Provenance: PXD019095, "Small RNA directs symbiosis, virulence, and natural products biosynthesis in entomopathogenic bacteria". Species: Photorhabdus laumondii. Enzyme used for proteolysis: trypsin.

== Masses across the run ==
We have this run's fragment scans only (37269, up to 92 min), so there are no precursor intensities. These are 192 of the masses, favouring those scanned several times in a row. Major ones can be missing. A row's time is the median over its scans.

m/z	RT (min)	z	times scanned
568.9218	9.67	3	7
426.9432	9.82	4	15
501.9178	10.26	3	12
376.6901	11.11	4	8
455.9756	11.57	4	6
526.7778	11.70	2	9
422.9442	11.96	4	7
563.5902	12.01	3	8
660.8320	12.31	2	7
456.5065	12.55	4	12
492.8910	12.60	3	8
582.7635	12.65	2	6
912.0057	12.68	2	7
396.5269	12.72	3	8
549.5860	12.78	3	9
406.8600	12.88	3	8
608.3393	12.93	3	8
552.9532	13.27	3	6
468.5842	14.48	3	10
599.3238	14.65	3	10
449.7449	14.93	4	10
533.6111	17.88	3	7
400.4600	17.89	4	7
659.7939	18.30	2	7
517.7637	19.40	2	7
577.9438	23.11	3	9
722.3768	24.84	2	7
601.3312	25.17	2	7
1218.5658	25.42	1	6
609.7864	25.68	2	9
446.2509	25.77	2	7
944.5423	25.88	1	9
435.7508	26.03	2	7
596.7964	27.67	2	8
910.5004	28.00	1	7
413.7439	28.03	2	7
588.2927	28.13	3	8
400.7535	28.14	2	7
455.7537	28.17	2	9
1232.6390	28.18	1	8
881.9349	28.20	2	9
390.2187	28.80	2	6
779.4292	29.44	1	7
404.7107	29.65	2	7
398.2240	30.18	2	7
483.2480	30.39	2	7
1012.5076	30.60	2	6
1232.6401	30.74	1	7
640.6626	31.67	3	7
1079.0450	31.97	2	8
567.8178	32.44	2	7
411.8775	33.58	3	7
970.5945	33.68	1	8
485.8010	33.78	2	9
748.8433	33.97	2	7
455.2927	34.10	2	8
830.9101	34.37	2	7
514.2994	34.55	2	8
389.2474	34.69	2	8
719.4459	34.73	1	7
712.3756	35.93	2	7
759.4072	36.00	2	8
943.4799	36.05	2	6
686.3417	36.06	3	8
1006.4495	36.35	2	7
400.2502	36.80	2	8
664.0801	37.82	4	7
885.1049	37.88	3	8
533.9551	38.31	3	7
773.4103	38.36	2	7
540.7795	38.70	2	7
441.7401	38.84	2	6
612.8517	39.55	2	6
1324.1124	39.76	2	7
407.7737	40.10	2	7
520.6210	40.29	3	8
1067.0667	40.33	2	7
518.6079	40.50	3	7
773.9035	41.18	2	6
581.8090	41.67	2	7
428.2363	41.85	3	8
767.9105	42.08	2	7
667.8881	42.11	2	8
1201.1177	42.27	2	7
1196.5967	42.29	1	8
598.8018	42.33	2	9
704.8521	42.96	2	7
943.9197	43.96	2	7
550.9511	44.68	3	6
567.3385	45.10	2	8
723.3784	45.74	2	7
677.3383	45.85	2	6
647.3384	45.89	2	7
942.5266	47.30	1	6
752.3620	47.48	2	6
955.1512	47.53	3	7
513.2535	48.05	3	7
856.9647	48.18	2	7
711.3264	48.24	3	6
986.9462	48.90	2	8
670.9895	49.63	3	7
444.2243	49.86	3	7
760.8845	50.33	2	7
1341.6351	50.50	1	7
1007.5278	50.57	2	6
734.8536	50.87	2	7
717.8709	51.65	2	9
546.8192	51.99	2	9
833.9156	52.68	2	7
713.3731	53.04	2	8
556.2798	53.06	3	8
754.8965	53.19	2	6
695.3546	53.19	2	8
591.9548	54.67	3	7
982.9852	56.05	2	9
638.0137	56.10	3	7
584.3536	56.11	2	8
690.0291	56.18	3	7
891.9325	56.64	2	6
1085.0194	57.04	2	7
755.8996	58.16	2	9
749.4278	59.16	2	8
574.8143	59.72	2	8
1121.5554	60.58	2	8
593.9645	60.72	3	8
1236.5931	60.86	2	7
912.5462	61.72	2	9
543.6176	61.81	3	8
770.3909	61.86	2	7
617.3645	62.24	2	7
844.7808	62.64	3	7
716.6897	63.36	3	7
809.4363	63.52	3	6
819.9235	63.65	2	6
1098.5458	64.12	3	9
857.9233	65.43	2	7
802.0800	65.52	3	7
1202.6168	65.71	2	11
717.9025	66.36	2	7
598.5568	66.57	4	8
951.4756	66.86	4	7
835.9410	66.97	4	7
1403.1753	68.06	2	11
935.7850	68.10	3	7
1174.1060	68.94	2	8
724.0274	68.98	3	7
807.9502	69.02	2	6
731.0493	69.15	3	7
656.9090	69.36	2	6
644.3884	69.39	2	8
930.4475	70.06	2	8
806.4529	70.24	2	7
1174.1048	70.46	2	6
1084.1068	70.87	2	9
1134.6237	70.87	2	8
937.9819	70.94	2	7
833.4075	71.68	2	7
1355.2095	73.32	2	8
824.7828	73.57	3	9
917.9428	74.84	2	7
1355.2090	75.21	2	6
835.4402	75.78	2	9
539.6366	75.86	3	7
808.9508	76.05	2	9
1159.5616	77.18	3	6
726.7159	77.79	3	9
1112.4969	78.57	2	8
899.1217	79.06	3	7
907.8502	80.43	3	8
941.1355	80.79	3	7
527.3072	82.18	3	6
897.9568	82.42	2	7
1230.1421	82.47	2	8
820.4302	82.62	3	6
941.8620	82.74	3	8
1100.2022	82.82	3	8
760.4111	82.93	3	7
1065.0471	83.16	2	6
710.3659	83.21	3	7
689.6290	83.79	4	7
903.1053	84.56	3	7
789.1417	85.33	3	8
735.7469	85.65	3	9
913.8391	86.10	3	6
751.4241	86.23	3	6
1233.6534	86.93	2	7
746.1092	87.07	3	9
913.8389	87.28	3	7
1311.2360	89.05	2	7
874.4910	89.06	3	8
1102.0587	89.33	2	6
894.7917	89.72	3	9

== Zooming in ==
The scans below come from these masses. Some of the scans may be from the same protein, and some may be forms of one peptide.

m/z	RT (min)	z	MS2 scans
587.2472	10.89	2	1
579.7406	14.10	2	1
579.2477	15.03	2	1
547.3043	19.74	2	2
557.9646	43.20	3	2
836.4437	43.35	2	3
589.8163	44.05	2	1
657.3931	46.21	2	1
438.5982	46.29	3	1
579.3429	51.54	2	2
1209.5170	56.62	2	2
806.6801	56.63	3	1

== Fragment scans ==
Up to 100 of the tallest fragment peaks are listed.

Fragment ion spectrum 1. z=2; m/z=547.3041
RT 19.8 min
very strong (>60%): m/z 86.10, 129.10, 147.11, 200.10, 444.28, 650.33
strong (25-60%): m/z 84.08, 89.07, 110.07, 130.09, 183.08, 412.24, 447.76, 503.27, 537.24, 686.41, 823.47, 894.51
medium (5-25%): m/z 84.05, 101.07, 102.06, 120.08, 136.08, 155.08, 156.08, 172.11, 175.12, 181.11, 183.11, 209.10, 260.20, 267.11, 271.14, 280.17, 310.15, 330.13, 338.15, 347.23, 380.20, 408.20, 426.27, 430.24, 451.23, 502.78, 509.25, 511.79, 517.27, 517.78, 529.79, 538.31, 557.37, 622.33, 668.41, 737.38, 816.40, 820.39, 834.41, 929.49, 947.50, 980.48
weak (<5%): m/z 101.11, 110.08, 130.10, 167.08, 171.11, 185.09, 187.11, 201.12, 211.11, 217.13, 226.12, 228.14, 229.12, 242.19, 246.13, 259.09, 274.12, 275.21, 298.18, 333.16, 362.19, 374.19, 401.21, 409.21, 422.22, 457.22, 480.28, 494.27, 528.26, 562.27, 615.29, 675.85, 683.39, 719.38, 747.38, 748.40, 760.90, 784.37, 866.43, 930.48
Peak labels: 86.10: imm(L/I); 147.11: y1; 444.28: y4; 200.10: b2; 129.10: y1-H2O; 650.33: b6; 412.24: y7^2; 110.07: imm(H); 447.76: y8^2; 537.24: b5; 130.09: y1-NH3; 894.51: y8; 84.08: imm(K-NH3); 183.08: b2-NH3; 823.47: y7; 686.41: y6; 503.27: y9-NH3^2; 260.20: y2; 834.41: b8; 816.40: b8-H2O; 557.37: y5; 408.20: b4; 380.20: a4; 338.15: AHE internal; 209.10: AH internal; 451.23: AHEI internal; 271.14: b3; 502.78: y9-H2O^2; 622.33: a6; 183.11: SL-H2O internal; 347.23: y3; 84.05: imm(E-H2O); 426.27: y4-H2O; 511.79: y9^2; 102.06: imm(E); 181.11: AH-CO internal; 509.25: a5; 172.11: a2; 947.50: b9; 280.17: IPS-H2O internal; 267.11: HE internal; 929.49: b9-H2O; 101.07: imm(Q); 201.12: SL internal; 167.08: PS-H2O internal; 298.18: IPS internal; 185.09: PS internal; 242.19: y2-H2O; 374.19: b7^2; 101.11: imm(K); 719.38: a7; 930.48: b9-NH3; 409.21: b4 isotope; 747.38: b7
Matches:
#1 AQAHEIPSLK | 99%
From: 3,4-dihydroxyphenylacetate 2,3-dioxygenase (hpaD, A0A6L9JIJ2)

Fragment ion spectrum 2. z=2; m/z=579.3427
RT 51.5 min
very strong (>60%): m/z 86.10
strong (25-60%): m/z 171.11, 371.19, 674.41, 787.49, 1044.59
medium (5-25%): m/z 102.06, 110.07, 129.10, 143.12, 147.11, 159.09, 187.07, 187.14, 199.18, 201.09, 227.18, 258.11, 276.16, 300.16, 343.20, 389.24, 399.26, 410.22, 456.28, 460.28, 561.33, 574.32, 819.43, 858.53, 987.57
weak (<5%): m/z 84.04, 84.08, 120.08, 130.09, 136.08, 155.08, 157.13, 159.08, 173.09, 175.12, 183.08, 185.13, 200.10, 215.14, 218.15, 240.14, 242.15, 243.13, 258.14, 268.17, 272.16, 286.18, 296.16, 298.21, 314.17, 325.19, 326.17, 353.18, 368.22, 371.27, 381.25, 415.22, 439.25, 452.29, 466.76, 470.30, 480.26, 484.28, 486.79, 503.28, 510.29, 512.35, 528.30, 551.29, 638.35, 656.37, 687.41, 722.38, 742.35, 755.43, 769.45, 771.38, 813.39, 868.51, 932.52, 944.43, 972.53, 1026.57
Peak labels: 86.10: imm(L/I); 674.41: y6; 171.11: b2; 371.19: b4; 787.49: y7; 1044.59: y10; 561.33: y5; 858.53: y8; 300.16: b3; 258.11: GEA internal; 102.06: imm(E); 227.18: IL internal; 199.18: IL-CO internal; 276.16: y2; 187.14: LT-CO internal; 460.28: y4; 201.09: EA internal; 147.11: y1; 143.12: a2; 987.57: y9; 187.07: GE internal; 343.20: a4; 456.28: a5; 389.24: y3; 399.26: AILT internal; 129.10: y1-H2O; 215.14: LT internal; 484.28: b5; 84.04: imm(E-H2O); 185.13: AI internal; 258.14: y2-H2O; 286.18: LTA internal; 272.16: a3; 268.17: LTA-H2O internal; 157.13: AI-CO internal; 130.09: y1-NH3; 415.22: TAIE internal; 314.17: EAI internal; 183.08: EA-H2O internal; 173.09: TA internal; 84.08: imm(K-NH3); 353.18: b4-H2O; 243.13: IE internal; 296.16: EAI-H2O internal; 769.45: b8; 298.21: AIL internal; 155.08: TA-H2O internal; 159.08: GE-CO internal
Matches:
#1 LGEAILTAIEK | 99%
From: 3,4-dihydroxyphenylacetate 2,3-dioxygenase (hpaD, A0A6L9JIJ2)

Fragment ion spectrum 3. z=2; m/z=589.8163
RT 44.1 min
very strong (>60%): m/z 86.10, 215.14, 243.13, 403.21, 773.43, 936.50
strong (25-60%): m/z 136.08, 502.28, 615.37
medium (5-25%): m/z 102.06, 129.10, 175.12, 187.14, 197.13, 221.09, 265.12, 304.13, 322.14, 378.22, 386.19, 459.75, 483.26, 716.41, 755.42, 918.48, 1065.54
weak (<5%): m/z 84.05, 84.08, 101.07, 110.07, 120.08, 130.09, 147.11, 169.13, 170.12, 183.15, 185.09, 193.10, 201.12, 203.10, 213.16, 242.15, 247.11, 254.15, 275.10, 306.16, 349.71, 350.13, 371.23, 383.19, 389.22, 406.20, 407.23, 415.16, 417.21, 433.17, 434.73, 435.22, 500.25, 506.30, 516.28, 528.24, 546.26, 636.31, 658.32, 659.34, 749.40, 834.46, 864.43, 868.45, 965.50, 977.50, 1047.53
Peak labels: 936.50: y8; 215.14: a2; 86.10: imm(L/I); 243.13: b2; 403.21: y3; 773.43: y7; 136.08: imm(Y); 502.28: y4; 615.37: y5; 716.41: y6; 386.19: y3-NH3; 175.12: y1; 1065.54: y9; 918.48: y8-H2O; 102.06: imm(E); 459.75: y8-H2O^2; 197.13: VP internal; 322.14: YGT internal; 755.42: y7-H2O; 221.09: YG internal; 304.13: YGT-H2O internal; 1047.53: y9-H2O; 546.26: b5-H2O; 84.05: imm(E-H2O); 435.22: YGTL internal; 349.71: y6-H2O^2; 371.23: GTLV internal; 659.34: b6-H2O; 213.16: LV internal; 406.20: b3; 193.10: YG-CO internal; 169.13: VP-CO internal; 350.13: EYG internal; 306.16: y2
Matches:
#1 LEYGTLVPMR | 99%
From: 3,4-dihydroxyphenylacetate 2,3-dioxygenase (hpaD, A0A6L9JIJ2)

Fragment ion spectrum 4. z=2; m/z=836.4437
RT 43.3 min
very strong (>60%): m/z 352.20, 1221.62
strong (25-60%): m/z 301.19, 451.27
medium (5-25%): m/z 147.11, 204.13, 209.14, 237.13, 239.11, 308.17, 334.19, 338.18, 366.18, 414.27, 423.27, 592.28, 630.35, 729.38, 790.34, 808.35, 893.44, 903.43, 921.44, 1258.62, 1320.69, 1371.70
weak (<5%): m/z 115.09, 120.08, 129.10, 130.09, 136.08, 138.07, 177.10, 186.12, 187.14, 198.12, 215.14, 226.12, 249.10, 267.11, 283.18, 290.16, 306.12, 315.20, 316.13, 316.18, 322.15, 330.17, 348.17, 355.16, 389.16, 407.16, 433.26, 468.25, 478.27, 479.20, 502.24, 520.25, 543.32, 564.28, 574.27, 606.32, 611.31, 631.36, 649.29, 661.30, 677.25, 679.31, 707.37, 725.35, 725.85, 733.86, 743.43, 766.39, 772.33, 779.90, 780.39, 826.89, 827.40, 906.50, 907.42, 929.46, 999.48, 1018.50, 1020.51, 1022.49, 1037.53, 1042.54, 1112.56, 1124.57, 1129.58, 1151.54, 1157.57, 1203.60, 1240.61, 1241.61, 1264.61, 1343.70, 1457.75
Peak labels: 352.20: b3; 1221.62: y11; 301.19: y3; 451.27: b4; 237.13: HV internal; 334.19: b3-H2O; 423.27: a4; 209.14: HV-CO internal; 338.18: THV internal; 414.27: y4; 1320.69: y12; 1371.70: b12; 1258.62: b11; 592.28: PSMYL internal; 147.11: y1; 239.11: TH internal; 630.35: y6; 204.13: y2; 729.38: y13^2; 479.20: PSMY internal; 129.10: y1-H2O; 136.08: imm(Y); 283.18: y3-H2O; 1203.60: y11-H2O; 433.26: b4-H2O; 679.31: PSMYLS internal; 906.50: y8; 1042.54: b9; 1124.57: y10; 780.39: y14^2 isotope; 929.46: b8; 779.90: y14^2; 1240.61: b11-H2O; 743.43: y7; 187.14: a2; 130.09: y1-NH3; 543.32: y5; 1020.51: y9-NH3; 215.14: b2; 766.39: b7; 1457.75: y13; 316.13: PSM internal; 186.12: y2-H2O; 1343.70: a12; 1037.53: y9; 631.36: y6 isotope; 330.17: LSE internal; 1129.58: b10; 611.31: y11^2
Matches:
#1 ITHVPSMYLSELPGK | 99%
From: 3,4-dihydroxyphenylacetate 2,3-dioxygenase (hpaD, A0A6L9JIJ2)

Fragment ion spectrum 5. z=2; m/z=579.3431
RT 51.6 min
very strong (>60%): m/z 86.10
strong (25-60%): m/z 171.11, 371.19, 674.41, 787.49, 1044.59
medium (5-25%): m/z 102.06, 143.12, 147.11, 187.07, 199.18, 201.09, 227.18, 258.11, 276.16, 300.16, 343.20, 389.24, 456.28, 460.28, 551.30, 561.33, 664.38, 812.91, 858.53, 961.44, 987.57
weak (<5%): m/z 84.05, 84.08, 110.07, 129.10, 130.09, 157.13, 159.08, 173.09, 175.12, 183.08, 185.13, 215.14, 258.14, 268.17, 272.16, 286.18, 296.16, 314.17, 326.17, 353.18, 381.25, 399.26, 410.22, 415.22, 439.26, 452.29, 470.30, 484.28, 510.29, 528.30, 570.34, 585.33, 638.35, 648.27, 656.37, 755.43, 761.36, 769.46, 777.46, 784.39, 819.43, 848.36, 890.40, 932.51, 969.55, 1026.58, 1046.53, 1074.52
Same precursor as scan 2 and at about the same time. Shared peaks include scan 2's y3, y4, y5, y6, y7, y8, y9 and y10.
Peak labels: 86.10: imm(L/I); 674.41: y6; 171.11: b2; 1044.59: y10; 787.49: y7; 371.19: b4; 858.53: y8; 561.33: y5; 300.16: b3; 258.11: GEA internal; 102.06: imm(E); 460.28: y4; 276.16: y2; 201.09: EA internal; 187.07: GE internal; 143.12: a2; 456.28: a5; 389.24: y3; 987.57: y9; 199.18: IL-CO internal; 227.18: IL internal; 343.20: a4; 147.11: y1; 399.26: AILT internal; 484.28: b5; 258.14: y2-H2O; 185.13: AI internal; 84.05: imm(E-H2O); 272.16: a3; 286.18: LTA internal; 268.17: LTA-H2O internal; 173.09: TA internal; 157.13: AI-CO internal; 314.17: EAI internal; 129.10: y1-H2O; 84.08: imm(K-NH3); 415.22: TAIE internal; 296.16: EAI-H2O internal; 353.18: b4-H2O; 1026.58: y10-H2O; 570.34: precursor-H2O^2; 159.08: GE-CO internal; 130.09: y1-NH3; 215.14: LT internal; 183.08: EA-H2O internal
Matches:
#1 LGEAILTAIEK | 99%
From: 3,4-dihydroxyphenylacetate 2,3-dioxygenase (hpaD, A0A6L9JIJ2)

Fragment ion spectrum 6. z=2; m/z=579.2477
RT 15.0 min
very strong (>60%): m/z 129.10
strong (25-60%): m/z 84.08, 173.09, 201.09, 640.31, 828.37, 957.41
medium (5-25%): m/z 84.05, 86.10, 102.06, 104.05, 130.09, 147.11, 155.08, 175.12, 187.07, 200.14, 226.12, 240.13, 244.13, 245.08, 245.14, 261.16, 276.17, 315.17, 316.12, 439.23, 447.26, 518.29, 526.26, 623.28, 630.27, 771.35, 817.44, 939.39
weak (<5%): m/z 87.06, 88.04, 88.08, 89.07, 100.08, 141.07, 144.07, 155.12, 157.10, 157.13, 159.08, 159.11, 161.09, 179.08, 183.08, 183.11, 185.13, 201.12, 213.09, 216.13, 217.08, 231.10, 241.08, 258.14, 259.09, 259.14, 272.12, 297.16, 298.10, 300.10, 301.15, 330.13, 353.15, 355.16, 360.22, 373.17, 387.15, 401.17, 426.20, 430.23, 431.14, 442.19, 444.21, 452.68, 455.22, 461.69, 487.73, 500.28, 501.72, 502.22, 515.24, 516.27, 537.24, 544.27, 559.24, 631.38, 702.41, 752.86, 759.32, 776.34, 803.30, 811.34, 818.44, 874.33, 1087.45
Peak labels: 173.09: a2; 201.09: b2; 957.41: y8; 828.37: y7; 640.31: y5; 102.06: imm(E); 526.26: y4; 771.35: y6; 276.17: y2; 175.12: y1; 439.23: y3; 939.39: y8-H2O; 104.05: imm(M); 623.28: y5-NH3; 316.12: EEG internal; 84.05: imm(E-H2O); 87.06: imm(N); 183.08: b2-H2O; 387.15: b4; 298.10: EEG-H2O internal; 330.13: b3; 259.14: y2-NH3; 811.34: y7-NH3
Matches:
#1 AEEGMNSYTR | 99%
From: 3,4-dihydroxyphenylacetate 2,3-dioxygenase (hpaD, A0A6L9JIJ2)

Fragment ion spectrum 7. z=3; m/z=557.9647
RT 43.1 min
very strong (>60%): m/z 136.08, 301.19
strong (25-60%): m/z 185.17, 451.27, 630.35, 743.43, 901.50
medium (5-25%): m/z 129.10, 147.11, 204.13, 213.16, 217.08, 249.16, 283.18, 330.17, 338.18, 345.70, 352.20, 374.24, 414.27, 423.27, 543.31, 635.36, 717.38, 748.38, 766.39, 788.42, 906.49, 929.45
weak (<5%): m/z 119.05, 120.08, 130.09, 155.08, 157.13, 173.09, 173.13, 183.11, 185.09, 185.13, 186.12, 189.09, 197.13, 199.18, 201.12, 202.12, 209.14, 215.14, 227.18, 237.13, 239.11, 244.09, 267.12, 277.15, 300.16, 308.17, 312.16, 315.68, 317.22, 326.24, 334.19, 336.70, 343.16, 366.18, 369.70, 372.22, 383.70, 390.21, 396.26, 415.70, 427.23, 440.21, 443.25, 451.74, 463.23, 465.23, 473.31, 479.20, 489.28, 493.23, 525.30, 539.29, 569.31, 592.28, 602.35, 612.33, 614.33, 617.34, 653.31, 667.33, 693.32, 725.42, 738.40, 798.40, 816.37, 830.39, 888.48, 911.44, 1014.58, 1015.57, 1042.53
The same neutral mass as scan 4, in a different charge state and at about the same time. The peaks in common include that scan's y1, y2, y3, y4, y5, y6, y7 and y8.
Peak labels: 301.19: y3; 136.08: imm(Y); 630.35: y6; 451.27: b4; 743.43: y7; 766.39: b7; 352.20: b3; 929.45: b8; 414.27: y4; 204.13: y2; 543.31: y5; 147.11: y1; 906.49: y8; 249.16: YL-CO internal; 635.36: b6; 748.38: b7-H2O; 423.27: a4; 217.08: SE internal; 283.18: y3-H2O; 330.17: LSE internal; 129.10: y1-H2O; 338.18: THV internal; 617.34: b6-H2O; 237.13: HV internal; 201.12: LS internal; 465.23: b8^2; 738.40: a7; 334.19: b3-H2O; 173.13: LS-CO internal; 888.48: y8-H2O; 312.16: LSE-H2O internal; 215.14: b2; 725.42: y7-H2O; 239.11: TH internal; 186.12: y2-H2O; 372.22: y7^2; 209.14: HV-CO internal; 130.09: y1-NH3; 277.15: YL internal; 911.44: b8-H2O; 189.09: SE-CO internal; 155.08: PG internal; 197.13: b2-H2O; 612.33: y6-H2O; 443.25: LSEL internal; 315.68: y6^2; 1042.53: b9; 185.09: PS internal; 525.30: y5-H2O; 427.23: SELP internal; 479.20: PSMY internal; 383.70: b7^2; 396.26: y4-H2O; 493.23: YLSE internal; 592.28: PSMYL internal; 183.11: LS-H2O internal
Matches:
#1 ITHVPSMYLSELPGK | 99%
From: 3,4-dihydroxyphenylacetate 2,3-dioxygenase (hpaD, A0A6L9JIJ2)
Likely interfering peptide: VLLADEVGLGK (2+), giving 213.16: b2; 317.22: y3; 326.24: b3; 374.24: y4; 473.31: y5; 602.35: y6; 717.38: y7; 788.42: y8; 901.50: y9; 1014.58: y10

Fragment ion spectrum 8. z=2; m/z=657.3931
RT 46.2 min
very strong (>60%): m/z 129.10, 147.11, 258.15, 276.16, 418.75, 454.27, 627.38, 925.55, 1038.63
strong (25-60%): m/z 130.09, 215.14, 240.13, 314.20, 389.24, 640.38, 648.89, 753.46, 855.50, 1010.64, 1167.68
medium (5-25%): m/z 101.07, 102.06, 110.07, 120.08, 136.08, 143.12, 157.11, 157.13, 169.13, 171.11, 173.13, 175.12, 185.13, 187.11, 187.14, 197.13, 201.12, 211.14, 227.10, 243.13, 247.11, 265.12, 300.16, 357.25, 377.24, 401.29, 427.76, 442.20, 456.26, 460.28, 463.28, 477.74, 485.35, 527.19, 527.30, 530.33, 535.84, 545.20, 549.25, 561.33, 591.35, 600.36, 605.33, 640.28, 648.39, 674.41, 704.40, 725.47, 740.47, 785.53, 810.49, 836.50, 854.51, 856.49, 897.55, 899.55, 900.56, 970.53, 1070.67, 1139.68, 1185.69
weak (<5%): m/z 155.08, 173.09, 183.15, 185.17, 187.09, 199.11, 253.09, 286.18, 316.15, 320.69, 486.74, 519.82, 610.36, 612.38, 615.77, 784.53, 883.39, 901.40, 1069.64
Relative to scan 5, the neutral mass is about 156.10 Da heavier. Shared peaks include that scan's y1, y2, y3, y4, y5 and y6. Shifted by that mass: that scan's b3 to 456.26 (b4 here), b4 to 527.30 (b5 here), b5 to 640.38 (b6 here).
Peak labels: 925.55: b9; 147.11: y1; 1038.63: b10; 276.16: y2; 258.15: y2-H2O; 129.10: y1-H2O; 454.27: b9-H2O^2; 418.75: b8-H2O^2; 1167.68: b11; 130.09: y1-NH3; 1010.64: a10; 648.89: precursor-NH3^2; 215.14: LT internal; 753.46: b7; 389.24: y3; 640.38: b6; 854.51: b8; 427.76: b8^2; 243.13: IE internal; 648.39: precursor-H2O^2; 836.50: b8-H2O; 102.06: imm(E); 897.55: a9; 460.28: y4; 300.16: LGE internal; 1139.68: y11-H2O; 197.13: LT-H2O internal; 561.33: y5; 377.24: b7^2; 456.26: b4; 725.47: a7; 185.13: AI internal; 527.30: b5; 463.28: b9^2; 157.13: AI-CO internal; 171.11: LG internal; 143.12: LG-CO internal; 674.41: y6; 187.14: LT-CO internal; 286.18: LTA internal; 519.82: b10^2; 155.08: TA-H2O internal; 320.69: b6^2; 173.09: TA internal; 612.38: a6
Matches:
#1 RLGEAILTAIEK | 99%
From: 3,4-dihydroxyphenylacetate 2,3-dioxygenase (hpaD, A0A6L9JIJ2)
Likely interfering peptide: EYDHIKDVNDLPELLR (3+), giving 175.12: y1; 401.29: y3; 530.33: y4; 545.20: b4; 627.38: y5; 740.47: y6; 855.50: y7; 901.40: b7

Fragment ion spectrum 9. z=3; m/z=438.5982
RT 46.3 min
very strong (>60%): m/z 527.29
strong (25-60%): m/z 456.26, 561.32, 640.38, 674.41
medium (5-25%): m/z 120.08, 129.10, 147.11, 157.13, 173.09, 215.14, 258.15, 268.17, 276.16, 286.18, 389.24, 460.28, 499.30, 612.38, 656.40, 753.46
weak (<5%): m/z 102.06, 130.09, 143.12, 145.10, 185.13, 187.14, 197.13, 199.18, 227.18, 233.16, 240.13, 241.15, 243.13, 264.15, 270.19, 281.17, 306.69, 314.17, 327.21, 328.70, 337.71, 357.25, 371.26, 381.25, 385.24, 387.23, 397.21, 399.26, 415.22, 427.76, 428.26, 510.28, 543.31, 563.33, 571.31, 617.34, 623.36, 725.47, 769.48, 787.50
The same neutral mass as scan 8, at another charge and at about the same time. The peaks in common include that scan's b7, b8^2, y1, y2, y3, y4, y5 and y6.
Peak labels: 527.29: b5; 640.38: b6; 561.32: y5; 674.41: y6; 456.26: b4; 612.38: a6; 460.28: y4; 499.30: a5; 276.16: y2; 258.15: y2-H2O; 389.24: y3; 147.11: y1; 656.40: y6-H2O; 268.17: LTA-H2O internal; 129.10: y1-H2O; 215.14: LT internal; 286.18: LTA internal; 157.13: AI-CO internal; 173.09: TA internal; 753.46: b7; 415.22: TAIE internal; 243.13: IE internal; 130.09: y1-NH3; 187.14: LT-CO internal; 337.71: y6^2; 725.47: a7; 428.26: a4; 185.13: AI internal; 145.10: TA-CO internal; 102.06: imm(E); 327.21: b3; 199.18: IL-CO internal; 281.17: y5^2; 787.50: y7; 197.13: LT-H2O internal; 399.26: AILT internal; 264.15: b5^2; 328.70: y6-H2O^2; 227.18: IL internal; 314.17: EAI internal; 427.76: b8^2; 769.48: y7-H2O; 543.31: y5-H2O; 270.19: b2; 623.36: b6-NH3
Matches:
#1 RLGEAILTAIEK | 99%
From: 3,4-dihydroxyphenylacetate 2,3-dioxygenase (hpaD, A0A6L9JIJ2)

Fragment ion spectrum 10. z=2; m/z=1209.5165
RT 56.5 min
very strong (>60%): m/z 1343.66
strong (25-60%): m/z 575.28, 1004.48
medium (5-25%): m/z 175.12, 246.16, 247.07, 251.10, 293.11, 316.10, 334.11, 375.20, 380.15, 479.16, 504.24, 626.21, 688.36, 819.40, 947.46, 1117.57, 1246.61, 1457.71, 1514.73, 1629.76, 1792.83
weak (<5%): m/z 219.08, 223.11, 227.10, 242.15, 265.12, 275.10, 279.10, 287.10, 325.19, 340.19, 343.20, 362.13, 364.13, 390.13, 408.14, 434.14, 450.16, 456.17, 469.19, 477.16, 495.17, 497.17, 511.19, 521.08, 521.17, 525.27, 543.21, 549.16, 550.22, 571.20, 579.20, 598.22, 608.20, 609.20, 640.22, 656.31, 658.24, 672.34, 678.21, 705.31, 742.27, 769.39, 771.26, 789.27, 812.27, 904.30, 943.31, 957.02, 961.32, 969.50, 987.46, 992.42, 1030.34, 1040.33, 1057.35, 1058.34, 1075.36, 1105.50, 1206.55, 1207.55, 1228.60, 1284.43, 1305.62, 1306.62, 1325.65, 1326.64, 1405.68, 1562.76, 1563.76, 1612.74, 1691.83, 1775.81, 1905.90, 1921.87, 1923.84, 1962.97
Peak labels: 1343.66: y12; 1004.48: y9; 575.28: y5; 1117.57: y10; 1514.73: y14; 1629.76: y15; 1792.83: y16; 819.40: y7; 316.10: b3-H2O; 688.36: y6; 246.16: y2; 334.11: b3; 479.16: b4-H2O; 375.20: y3; 626.21: b5; 504.24: y4; 1457.71: y13; 380.15: SYE internal; 293.11: YE internal; 175.12: y1; 247.07: b2; 947.46: y8; 1246.61: y11; 251.10: SY internal; 219.08: a2; 1921.87: y17; 223.11: SY-CO internal; 1326.64: y12-NH3; 608.20: b5-H2O; 672.34: y12^2; 450.16: YDGN internal; 1058.34: b9-NH3; 1075.36: b9; 571.20: YEYD internal; 227.10: PE internal; 390.13: EYD-H2O internal; 1325.65: y12-H2O; 497.17: b4; 408.14: EYD internal; 1057.35: b9-H2O; 279.10: YD internal; 511.19: MSYE internal; 904.30: b7; 456.17: YEY internal; 1612.74: y15-NH3; 987.46: y9-NH3; 961.32: b8; 771.26: b6-H2O; 598.22: a5; 265.12: YE-CO internal; 287.10: DGN internal; 1284.43: b11-NH3; 656.31: PELGQM internal; 340.19: PEL internal; 362.13: SYE-H2O internal; 525.27: PELGQ internal; 543.21: SYEY internal; 275.10: YE-H2O internal; 943.31: b8-H2O; 1228.60: y11-H2O; 609.20: b5-H2O isotope
Matches:
#1 DMSYEYDGNPELGQMIAEEAR | 99%
From: 3,4-dihydroxyphenylacetate 2,3-dioxygenase (hpaD, A0A6L9JIJ2)

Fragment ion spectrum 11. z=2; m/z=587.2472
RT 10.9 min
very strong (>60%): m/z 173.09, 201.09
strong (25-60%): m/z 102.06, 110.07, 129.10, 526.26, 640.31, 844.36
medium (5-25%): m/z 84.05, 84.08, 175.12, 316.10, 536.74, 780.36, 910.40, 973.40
Against scan 6, this peptide measures about 16.00 Da heavier. The peaks in common include scan 6's b2, y1, y4 and y5. Shifted by that mass: that scan's y7 to 844.36, y8 to 973.40.
Peak labels: 173.09: a2; 201.09: b2; 102.06: imm(E); 640.31: y5; 844.36: y7; 526.26: y4; 175.12: y1; 84.05: imm(E-H2O); 973.40: y8; 780.36: y7-CH4SO
Matches:
#1 AEEGM(+15.99)NSYTR | 99%
From: 3,4-dihydroxyphenylacetate 2,3-dioxygenase (hpaD, A0A6L9JIJ2)

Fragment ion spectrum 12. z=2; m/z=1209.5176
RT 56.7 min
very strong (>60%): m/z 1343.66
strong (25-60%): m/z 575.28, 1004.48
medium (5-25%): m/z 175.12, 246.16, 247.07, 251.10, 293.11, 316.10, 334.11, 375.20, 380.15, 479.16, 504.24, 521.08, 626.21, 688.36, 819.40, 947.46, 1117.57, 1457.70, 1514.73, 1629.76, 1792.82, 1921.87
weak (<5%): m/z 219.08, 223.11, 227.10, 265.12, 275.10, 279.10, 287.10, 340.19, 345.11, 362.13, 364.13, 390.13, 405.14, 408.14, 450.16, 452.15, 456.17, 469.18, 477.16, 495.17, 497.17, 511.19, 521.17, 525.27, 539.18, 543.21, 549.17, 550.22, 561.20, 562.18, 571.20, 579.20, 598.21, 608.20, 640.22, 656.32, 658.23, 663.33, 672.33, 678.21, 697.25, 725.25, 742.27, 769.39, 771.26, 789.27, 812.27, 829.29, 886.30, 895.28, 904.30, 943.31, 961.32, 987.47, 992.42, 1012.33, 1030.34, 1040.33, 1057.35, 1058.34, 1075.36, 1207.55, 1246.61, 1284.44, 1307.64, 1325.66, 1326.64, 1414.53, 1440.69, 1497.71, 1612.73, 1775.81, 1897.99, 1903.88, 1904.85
Same precursor as scan 10 and at about the same time. The peaks in common include that scan's y11, y12, y12^2, y13, y14, y15, y16 and y17.
Peak labels: 1343.66: y12; 1004.48: y9; 575.28: y5; 1514.73: y14; 1117.57: y10; 1629.76: y15; 1792.82: y16; 819.40: y7; 316.10: b3-H2O; 688.36: y6; 246.16: y2; 375.20: y3; 504.24: y4; 334.11: b3; 626.21: b5; 479.16: b4-H2O; 293.11: YE internal; 1457.70: y13; 247.07: b2; 380.15: SYE internal; 947.46: y8; 251.10: SY internal; 1921.87: y17; 175.12: y1; 1246.61: y11; 1326.64: y12-NH3; 608.20: b5-H2O; 219.08: a2; 223.11: SY-CO internal; 672.33: y12^2; 789.27: b6; 1075.36: b9; 450.16: YDGN internal; 408.14: EYD internal; 571.20: YEYD internal; 1058.34: b9-NH3; 1325.66: y12-H2O; 497.17: b4; 390.13: EYD-H2O internal; 904.30: b7; 340.19: PEL internal; 227.10: PE internal; 511.19: MSYE internal; 265.12: YE-CO internal; 961.32: b8; 1612.73: y15-NH3; 1057.35: b9-H2O; 362.13: SYE-H2O internal; 1284.44: b11-NH3; 771.26: b6-H2O; 279.10: YD internal; 598.21: a5; 656.32: PELGQM internal; 525.27: PELGQ internal; 456.17: YEY internal; 943.31: b8-H2O; 287.10: DGN internal; 543.21: SYEY internal; 987.47: y9-NH3; 1440.69: y13-NH3; 469.18: a4; 886.30: b7-H2O; 275.10: YE-H2O internal; 1497.71: y14-NH3; 663.33: y12-H2O^2
Matches:
#1 DMSYEYDGNPELGQMIAEEAR | 99%
From: 3,4-dihydroxyphenylacetate 2,3-dioxygenase (hpaD, A0A6L9JIJ2)

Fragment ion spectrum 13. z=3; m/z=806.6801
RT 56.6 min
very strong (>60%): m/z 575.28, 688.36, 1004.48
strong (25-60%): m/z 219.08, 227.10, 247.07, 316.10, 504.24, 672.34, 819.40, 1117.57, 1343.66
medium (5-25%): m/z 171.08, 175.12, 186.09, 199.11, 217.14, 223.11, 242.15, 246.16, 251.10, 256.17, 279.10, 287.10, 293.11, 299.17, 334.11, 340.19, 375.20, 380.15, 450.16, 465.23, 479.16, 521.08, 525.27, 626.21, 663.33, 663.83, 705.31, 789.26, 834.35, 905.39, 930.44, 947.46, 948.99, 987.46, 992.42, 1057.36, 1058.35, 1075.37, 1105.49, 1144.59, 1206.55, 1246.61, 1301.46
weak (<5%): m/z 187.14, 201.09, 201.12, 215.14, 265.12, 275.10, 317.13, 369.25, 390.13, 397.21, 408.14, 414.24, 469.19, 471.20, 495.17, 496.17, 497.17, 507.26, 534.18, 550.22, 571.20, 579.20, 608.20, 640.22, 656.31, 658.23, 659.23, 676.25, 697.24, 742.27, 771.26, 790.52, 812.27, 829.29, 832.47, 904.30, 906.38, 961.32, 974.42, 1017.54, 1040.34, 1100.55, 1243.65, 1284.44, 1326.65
The same neutral mass as scan 10, at another charge and at about the same time. Recurring here: that scan's y6, y7, y8, y9, y10, y11, y12 and y12^2.
Peak labels: 1004.48: y9; 575.28: y5; 688.36: y6; 819.40: y7; 219.08: a2; 1117.57: y10; 227.10: PE internal; 247.07: b2; 1343.66: y12; 672.34: y12^2; 316.10: b3-H2O; 504.24: y4; 246.16: y2; 947.46: y8; 334.11: b3; 375.20: y3; 175.12: y1; 1075.37: b9; 199.11: PE-CO internal; 479.16: b4-H2O; 223.11: SY-CO internal; 626.21: b5; 340.19: PEL internal; 380.15: SYE internal; 987.46: y9-NH3; 186.09: GQ internal; 293.11: YE internal; 525.27: PELGQ internal; 251.10: SY internal; 299.17: LGQ internal; 450.16: YDGN internal; 1058.35: b9-NH3; 1246.61: y11; 663.83: y12-NH3^2; 287.10: DGN internal; 1057.36: b9-H2O; 465.23: y8-H2O^2; 1301.46: b11; 279.10: YD internal; 930.44: y8-NH3; 663.33: y12-H2O^2; 608.20: b5-H2O; 1100.55: y10-NH3; 656.31: PELGQM internal; 397.21: PELG internal; 1284.44: b11-NH3; 390.13: EYD-H2O internal; 1326.65: y12-NH3; 497.17: b4; 265.12: YE-CO internal; 408.14: EYD internal; 201.09: AE internal; 571.20: YEYD internal; 904.30: b7; 317.13: GQM internal; 961.32: b8; 275.10: YE-H2O internal
Matches:
#1 DMSYEYDGNPELGQMIAEEAR | 99%
From: 3,4-dihydroxyphenylacetate 2,3-dioxygenase (hpaD, A0A6L9JIJ2)
Likely interfering peptide: VGVIVGAEQEVAEIAK (2+), giving 256.17: b3; 369.25: b4; 1144.59: y11; 1243.65: y12

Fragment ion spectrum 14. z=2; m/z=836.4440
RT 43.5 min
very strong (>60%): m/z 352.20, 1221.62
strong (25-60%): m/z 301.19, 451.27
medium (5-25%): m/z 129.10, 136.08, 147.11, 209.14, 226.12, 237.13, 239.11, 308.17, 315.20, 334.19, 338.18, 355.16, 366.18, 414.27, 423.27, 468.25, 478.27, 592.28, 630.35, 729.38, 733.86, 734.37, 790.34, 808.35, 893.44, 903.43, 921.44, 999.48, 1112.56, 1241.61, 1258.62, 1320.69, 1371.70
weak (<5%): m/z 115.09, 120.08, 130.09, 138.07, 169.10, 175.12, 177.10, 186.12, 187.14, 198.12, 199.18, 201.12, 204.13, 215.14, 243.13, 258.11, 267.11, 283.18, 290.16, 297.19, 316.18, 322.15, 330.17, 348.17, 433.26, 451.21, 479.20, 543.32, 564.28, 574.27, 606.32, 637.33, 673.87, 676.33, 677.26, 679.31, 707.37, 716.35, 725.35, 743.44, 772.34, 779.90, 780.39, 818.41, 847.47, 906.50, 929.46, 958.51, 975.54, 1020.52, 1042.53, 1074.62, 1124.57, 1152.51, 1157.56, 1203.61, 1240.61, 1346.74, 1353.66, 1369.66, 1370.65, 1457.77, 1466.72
The same precursor as scan 4 and at about the same time. The peaks in common include scan 4's y6, y7, y8, y10, y11, y12, y13^2 and y14^2.
Peak labels: 352.20: b3; 1221.62: y11; 301.19: y3; 451.27: b4; 237.13: HV internal; 334.19: b3-H2O; 423.27: a4; 209.14: HV-CO internal; 414.27: y4; 1320.69: y12; 338.18: THV internal; 147.11: y1; 136.08: imm(Y); 1371.70: b12; 1258.62: b11; 592.28: PSMYL internal; 129.10: y1-H2O; 630.35: y6; 239.11: TH internal; 729.38: y13^2; 204.13: y2; 479.20: PSMY internal; 130.09: y1-NH3; 433.26: b4-H2O; 283.18: y3-H2O; 1240.61: b11-H2O; 1124.57: y10; 215.14: b2; 929.46: b8; 543.32: y5; 906.50: y8; 679.31: PSMYLS internal; 743.44: y7; 1203.61: y11-H2O; 1020.52: y9-NH3; 187.14: a2; 779.90: y14^2; 186.12: y2-H2O; 330.17: LSE internal; 243.13: EL internal; 201.12: LS internal
Matches:
#1 ITHVPSMYLSELPGK | 99%
From: 3,4-dihydroxyphenylacetate 2,3-dioxygenase (hpaD, A0A6L9JIJ2)

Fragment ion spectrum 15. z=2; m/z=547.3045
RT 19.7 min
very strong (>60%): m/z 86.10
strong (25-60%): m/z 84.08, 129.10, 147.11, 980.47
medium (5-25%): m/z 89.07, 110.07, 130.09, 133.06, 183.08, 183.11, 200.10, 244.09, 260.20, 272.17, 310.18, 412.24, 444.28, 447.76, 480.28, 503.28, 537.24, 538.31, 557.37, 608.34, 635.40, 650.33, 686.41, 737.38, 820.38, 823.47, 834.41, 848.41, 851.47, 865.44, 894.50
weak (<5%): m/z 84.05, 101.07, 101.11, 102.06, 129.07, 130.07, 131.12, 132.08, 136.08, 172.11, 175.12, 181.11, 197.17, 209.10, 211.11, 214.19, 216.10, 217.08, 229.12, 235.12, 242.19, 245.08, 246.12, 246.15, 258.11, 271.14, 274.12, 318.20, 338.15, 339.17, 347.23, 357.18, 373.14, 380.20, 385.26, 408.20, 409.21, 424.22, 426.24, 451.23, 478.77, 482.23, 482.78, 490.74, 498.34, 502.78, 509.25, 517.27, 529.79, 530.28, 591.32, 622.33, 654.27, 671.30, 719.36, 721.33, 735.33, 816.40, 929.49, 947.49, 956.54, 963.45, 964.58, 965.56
The same precursor as scan 1 and at about the same time. Shared peaks include that scan's y3, y4, y5, y6, y7, y7^2, y8 and y8^2.
Peak labels: 86.10: imm(L/I); 129.10: y1-H2O; 147.11: y1; 84.08: imm(K-NH3); 444.28: y4; 200.10: b2; 130.09: y1-NH3; 650.33: b6; 110.07: imm(H); 412.24: y7^2; 537.24: b5; 894.50: y8; 447.76: y8^2; 183.08: b2-NH3; 823.47: y7; 686.41: y6; 260.20: y2; 834.41: b8; 557.37: y5; 503.28: y9-NH3^2; 816.40: b8-H2O; 408.20: b4; 380.20: a4; 209.10: AH internal; 338.15: AHE internal; 271.14: b3; 101.07: imm(Q); 84.05: imm(E-H2O); 101.11: imm(K); 502.78: y9-H2O^2; 451.23: AHEI internal; 102.06: imm(E); 181.11: AH-CO internal; 242.19: y2-H2O; 409.21: b4 isotope; 947.49: b9; 347.23: y3; 622.33: a6; 929.49: b9-H2O; 509.25: a5; 172.11: a2
Matches:
#1 AQAHEIPSLK | 99%
From: 3,4-dihydroxyphenylacetate 2,3-dioxygenase (hpaD, A0A6L9JIJ2)

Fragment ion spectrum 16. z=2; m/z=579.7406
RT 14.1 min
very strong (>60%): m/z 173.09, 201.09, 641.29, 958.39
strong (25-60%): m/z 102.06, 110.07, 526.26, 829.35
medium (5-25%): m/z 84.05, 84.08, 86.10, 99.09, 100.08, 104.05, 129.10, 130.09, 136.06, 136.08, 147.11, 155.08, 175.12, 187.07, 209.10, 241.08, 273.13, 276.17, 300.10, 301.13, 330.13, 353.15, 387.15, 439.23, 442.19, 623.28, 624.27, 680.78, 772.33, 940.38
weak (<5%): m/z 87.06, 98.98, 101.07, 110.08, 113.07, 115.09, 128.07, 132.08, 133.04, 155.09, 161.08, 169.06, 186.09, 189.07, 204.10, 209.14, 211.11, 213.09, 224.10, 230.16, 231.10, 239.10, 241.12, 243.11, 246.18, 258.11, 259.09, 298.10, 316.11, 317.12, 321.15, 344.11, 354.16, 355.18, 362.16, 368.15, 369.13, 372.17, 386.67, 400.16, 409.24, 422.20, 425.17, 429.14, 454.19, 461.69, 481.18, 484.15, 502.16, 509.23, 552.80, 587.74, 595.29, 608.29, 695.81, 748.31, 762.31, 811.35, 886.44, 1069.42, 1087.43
Relative to scan 6, the neutral mass is about 0.99 Da heavier. Recurring here: that scan's b2, b3, b4, y1, y2, y3 and y4. Shifted by that mass: scan 6's y5 to 641.29, y6 to 772.33, y7 to 829.35, y8 to 958.39.
Peak labels: 173.09: a2; 201.09: b2; 641.29: y5; 958.39: y8; 829.35: y7; 526.26: y4; 102.06: imm(E); 772.33: y6; 104.05: imm(M); 175.12: y1; 439.23: y3; 940.38: y8-H2O; 84.05: imm(E-H2O); 136.08: imm(Y); 276.17: y2; 187.07: EG internal; 624.27: y5-NH3; 623.28: y5-H2O; 241.08: EE-H2O internal; 330.13: b3; 387.15: b4; 259.09: EE internal; 298.10: EEG-H2O internal; 386.67: y6^2; 169.06: EG-H2O internal; 1069.42: y9-H2O; 316.11: EEG internal; 231.10: EE-CO internal; 811.35: y7-H2O; 161.08: GM-CO internal; 321.15: y5^2; 422.20: y3-NH3; 189.07: GM internal
Matches:
#1 AEEGMN(+0.98)SYTR | 99%
From: 3,4-dihydroxyphenylacetate 2,3-dioxygenase (hpaD, A0A6L9JIJ2)

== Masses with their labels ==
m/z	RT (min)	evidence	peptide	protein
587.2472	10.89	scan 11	AEEGM(+15.99)NSYTR	hpaD
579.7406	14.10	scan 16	AEEGMN(+0.98)SYTR	hpaD
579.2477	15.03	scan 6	AEEGMNSYTR	hpaD
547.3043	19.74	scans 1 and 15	AQAHEIPSLK	hpaD
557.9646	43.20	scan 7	ITHVPSMYLSELPGK	hpaD
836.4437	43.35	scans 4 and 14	ITHVPSMYLSELPGK	hpaD
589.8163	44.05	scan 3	LEYGTLVPMR	hpaD
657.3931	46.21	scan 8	RLGEAILTAIEK	hpaD
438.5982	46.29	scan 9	RLGEAILTAIEK	hpaD
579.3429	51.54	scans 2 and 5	LGEAILTAIEK	hpaD
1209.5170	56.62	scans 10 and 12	DMSYEYDGNPELGQMIAEEAR	hpaD
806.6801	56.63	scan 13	DMSYEYDGNPELGQMIAEEAR	hpaD

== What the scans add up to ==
- Scans 1, 2, 3, 4, 5, 6, 7, 8, 9, 10, 11, 12, 13, 14, 15 and 16: 7 peptides of 3,4-dihydroxyphenylacetate 2,3-dioxygenase (hpaD, A0A6L9JIJ2). These scans cover residues 10-24, 87-107, 113-132, 159-170 and 193-202 of its 292 residues.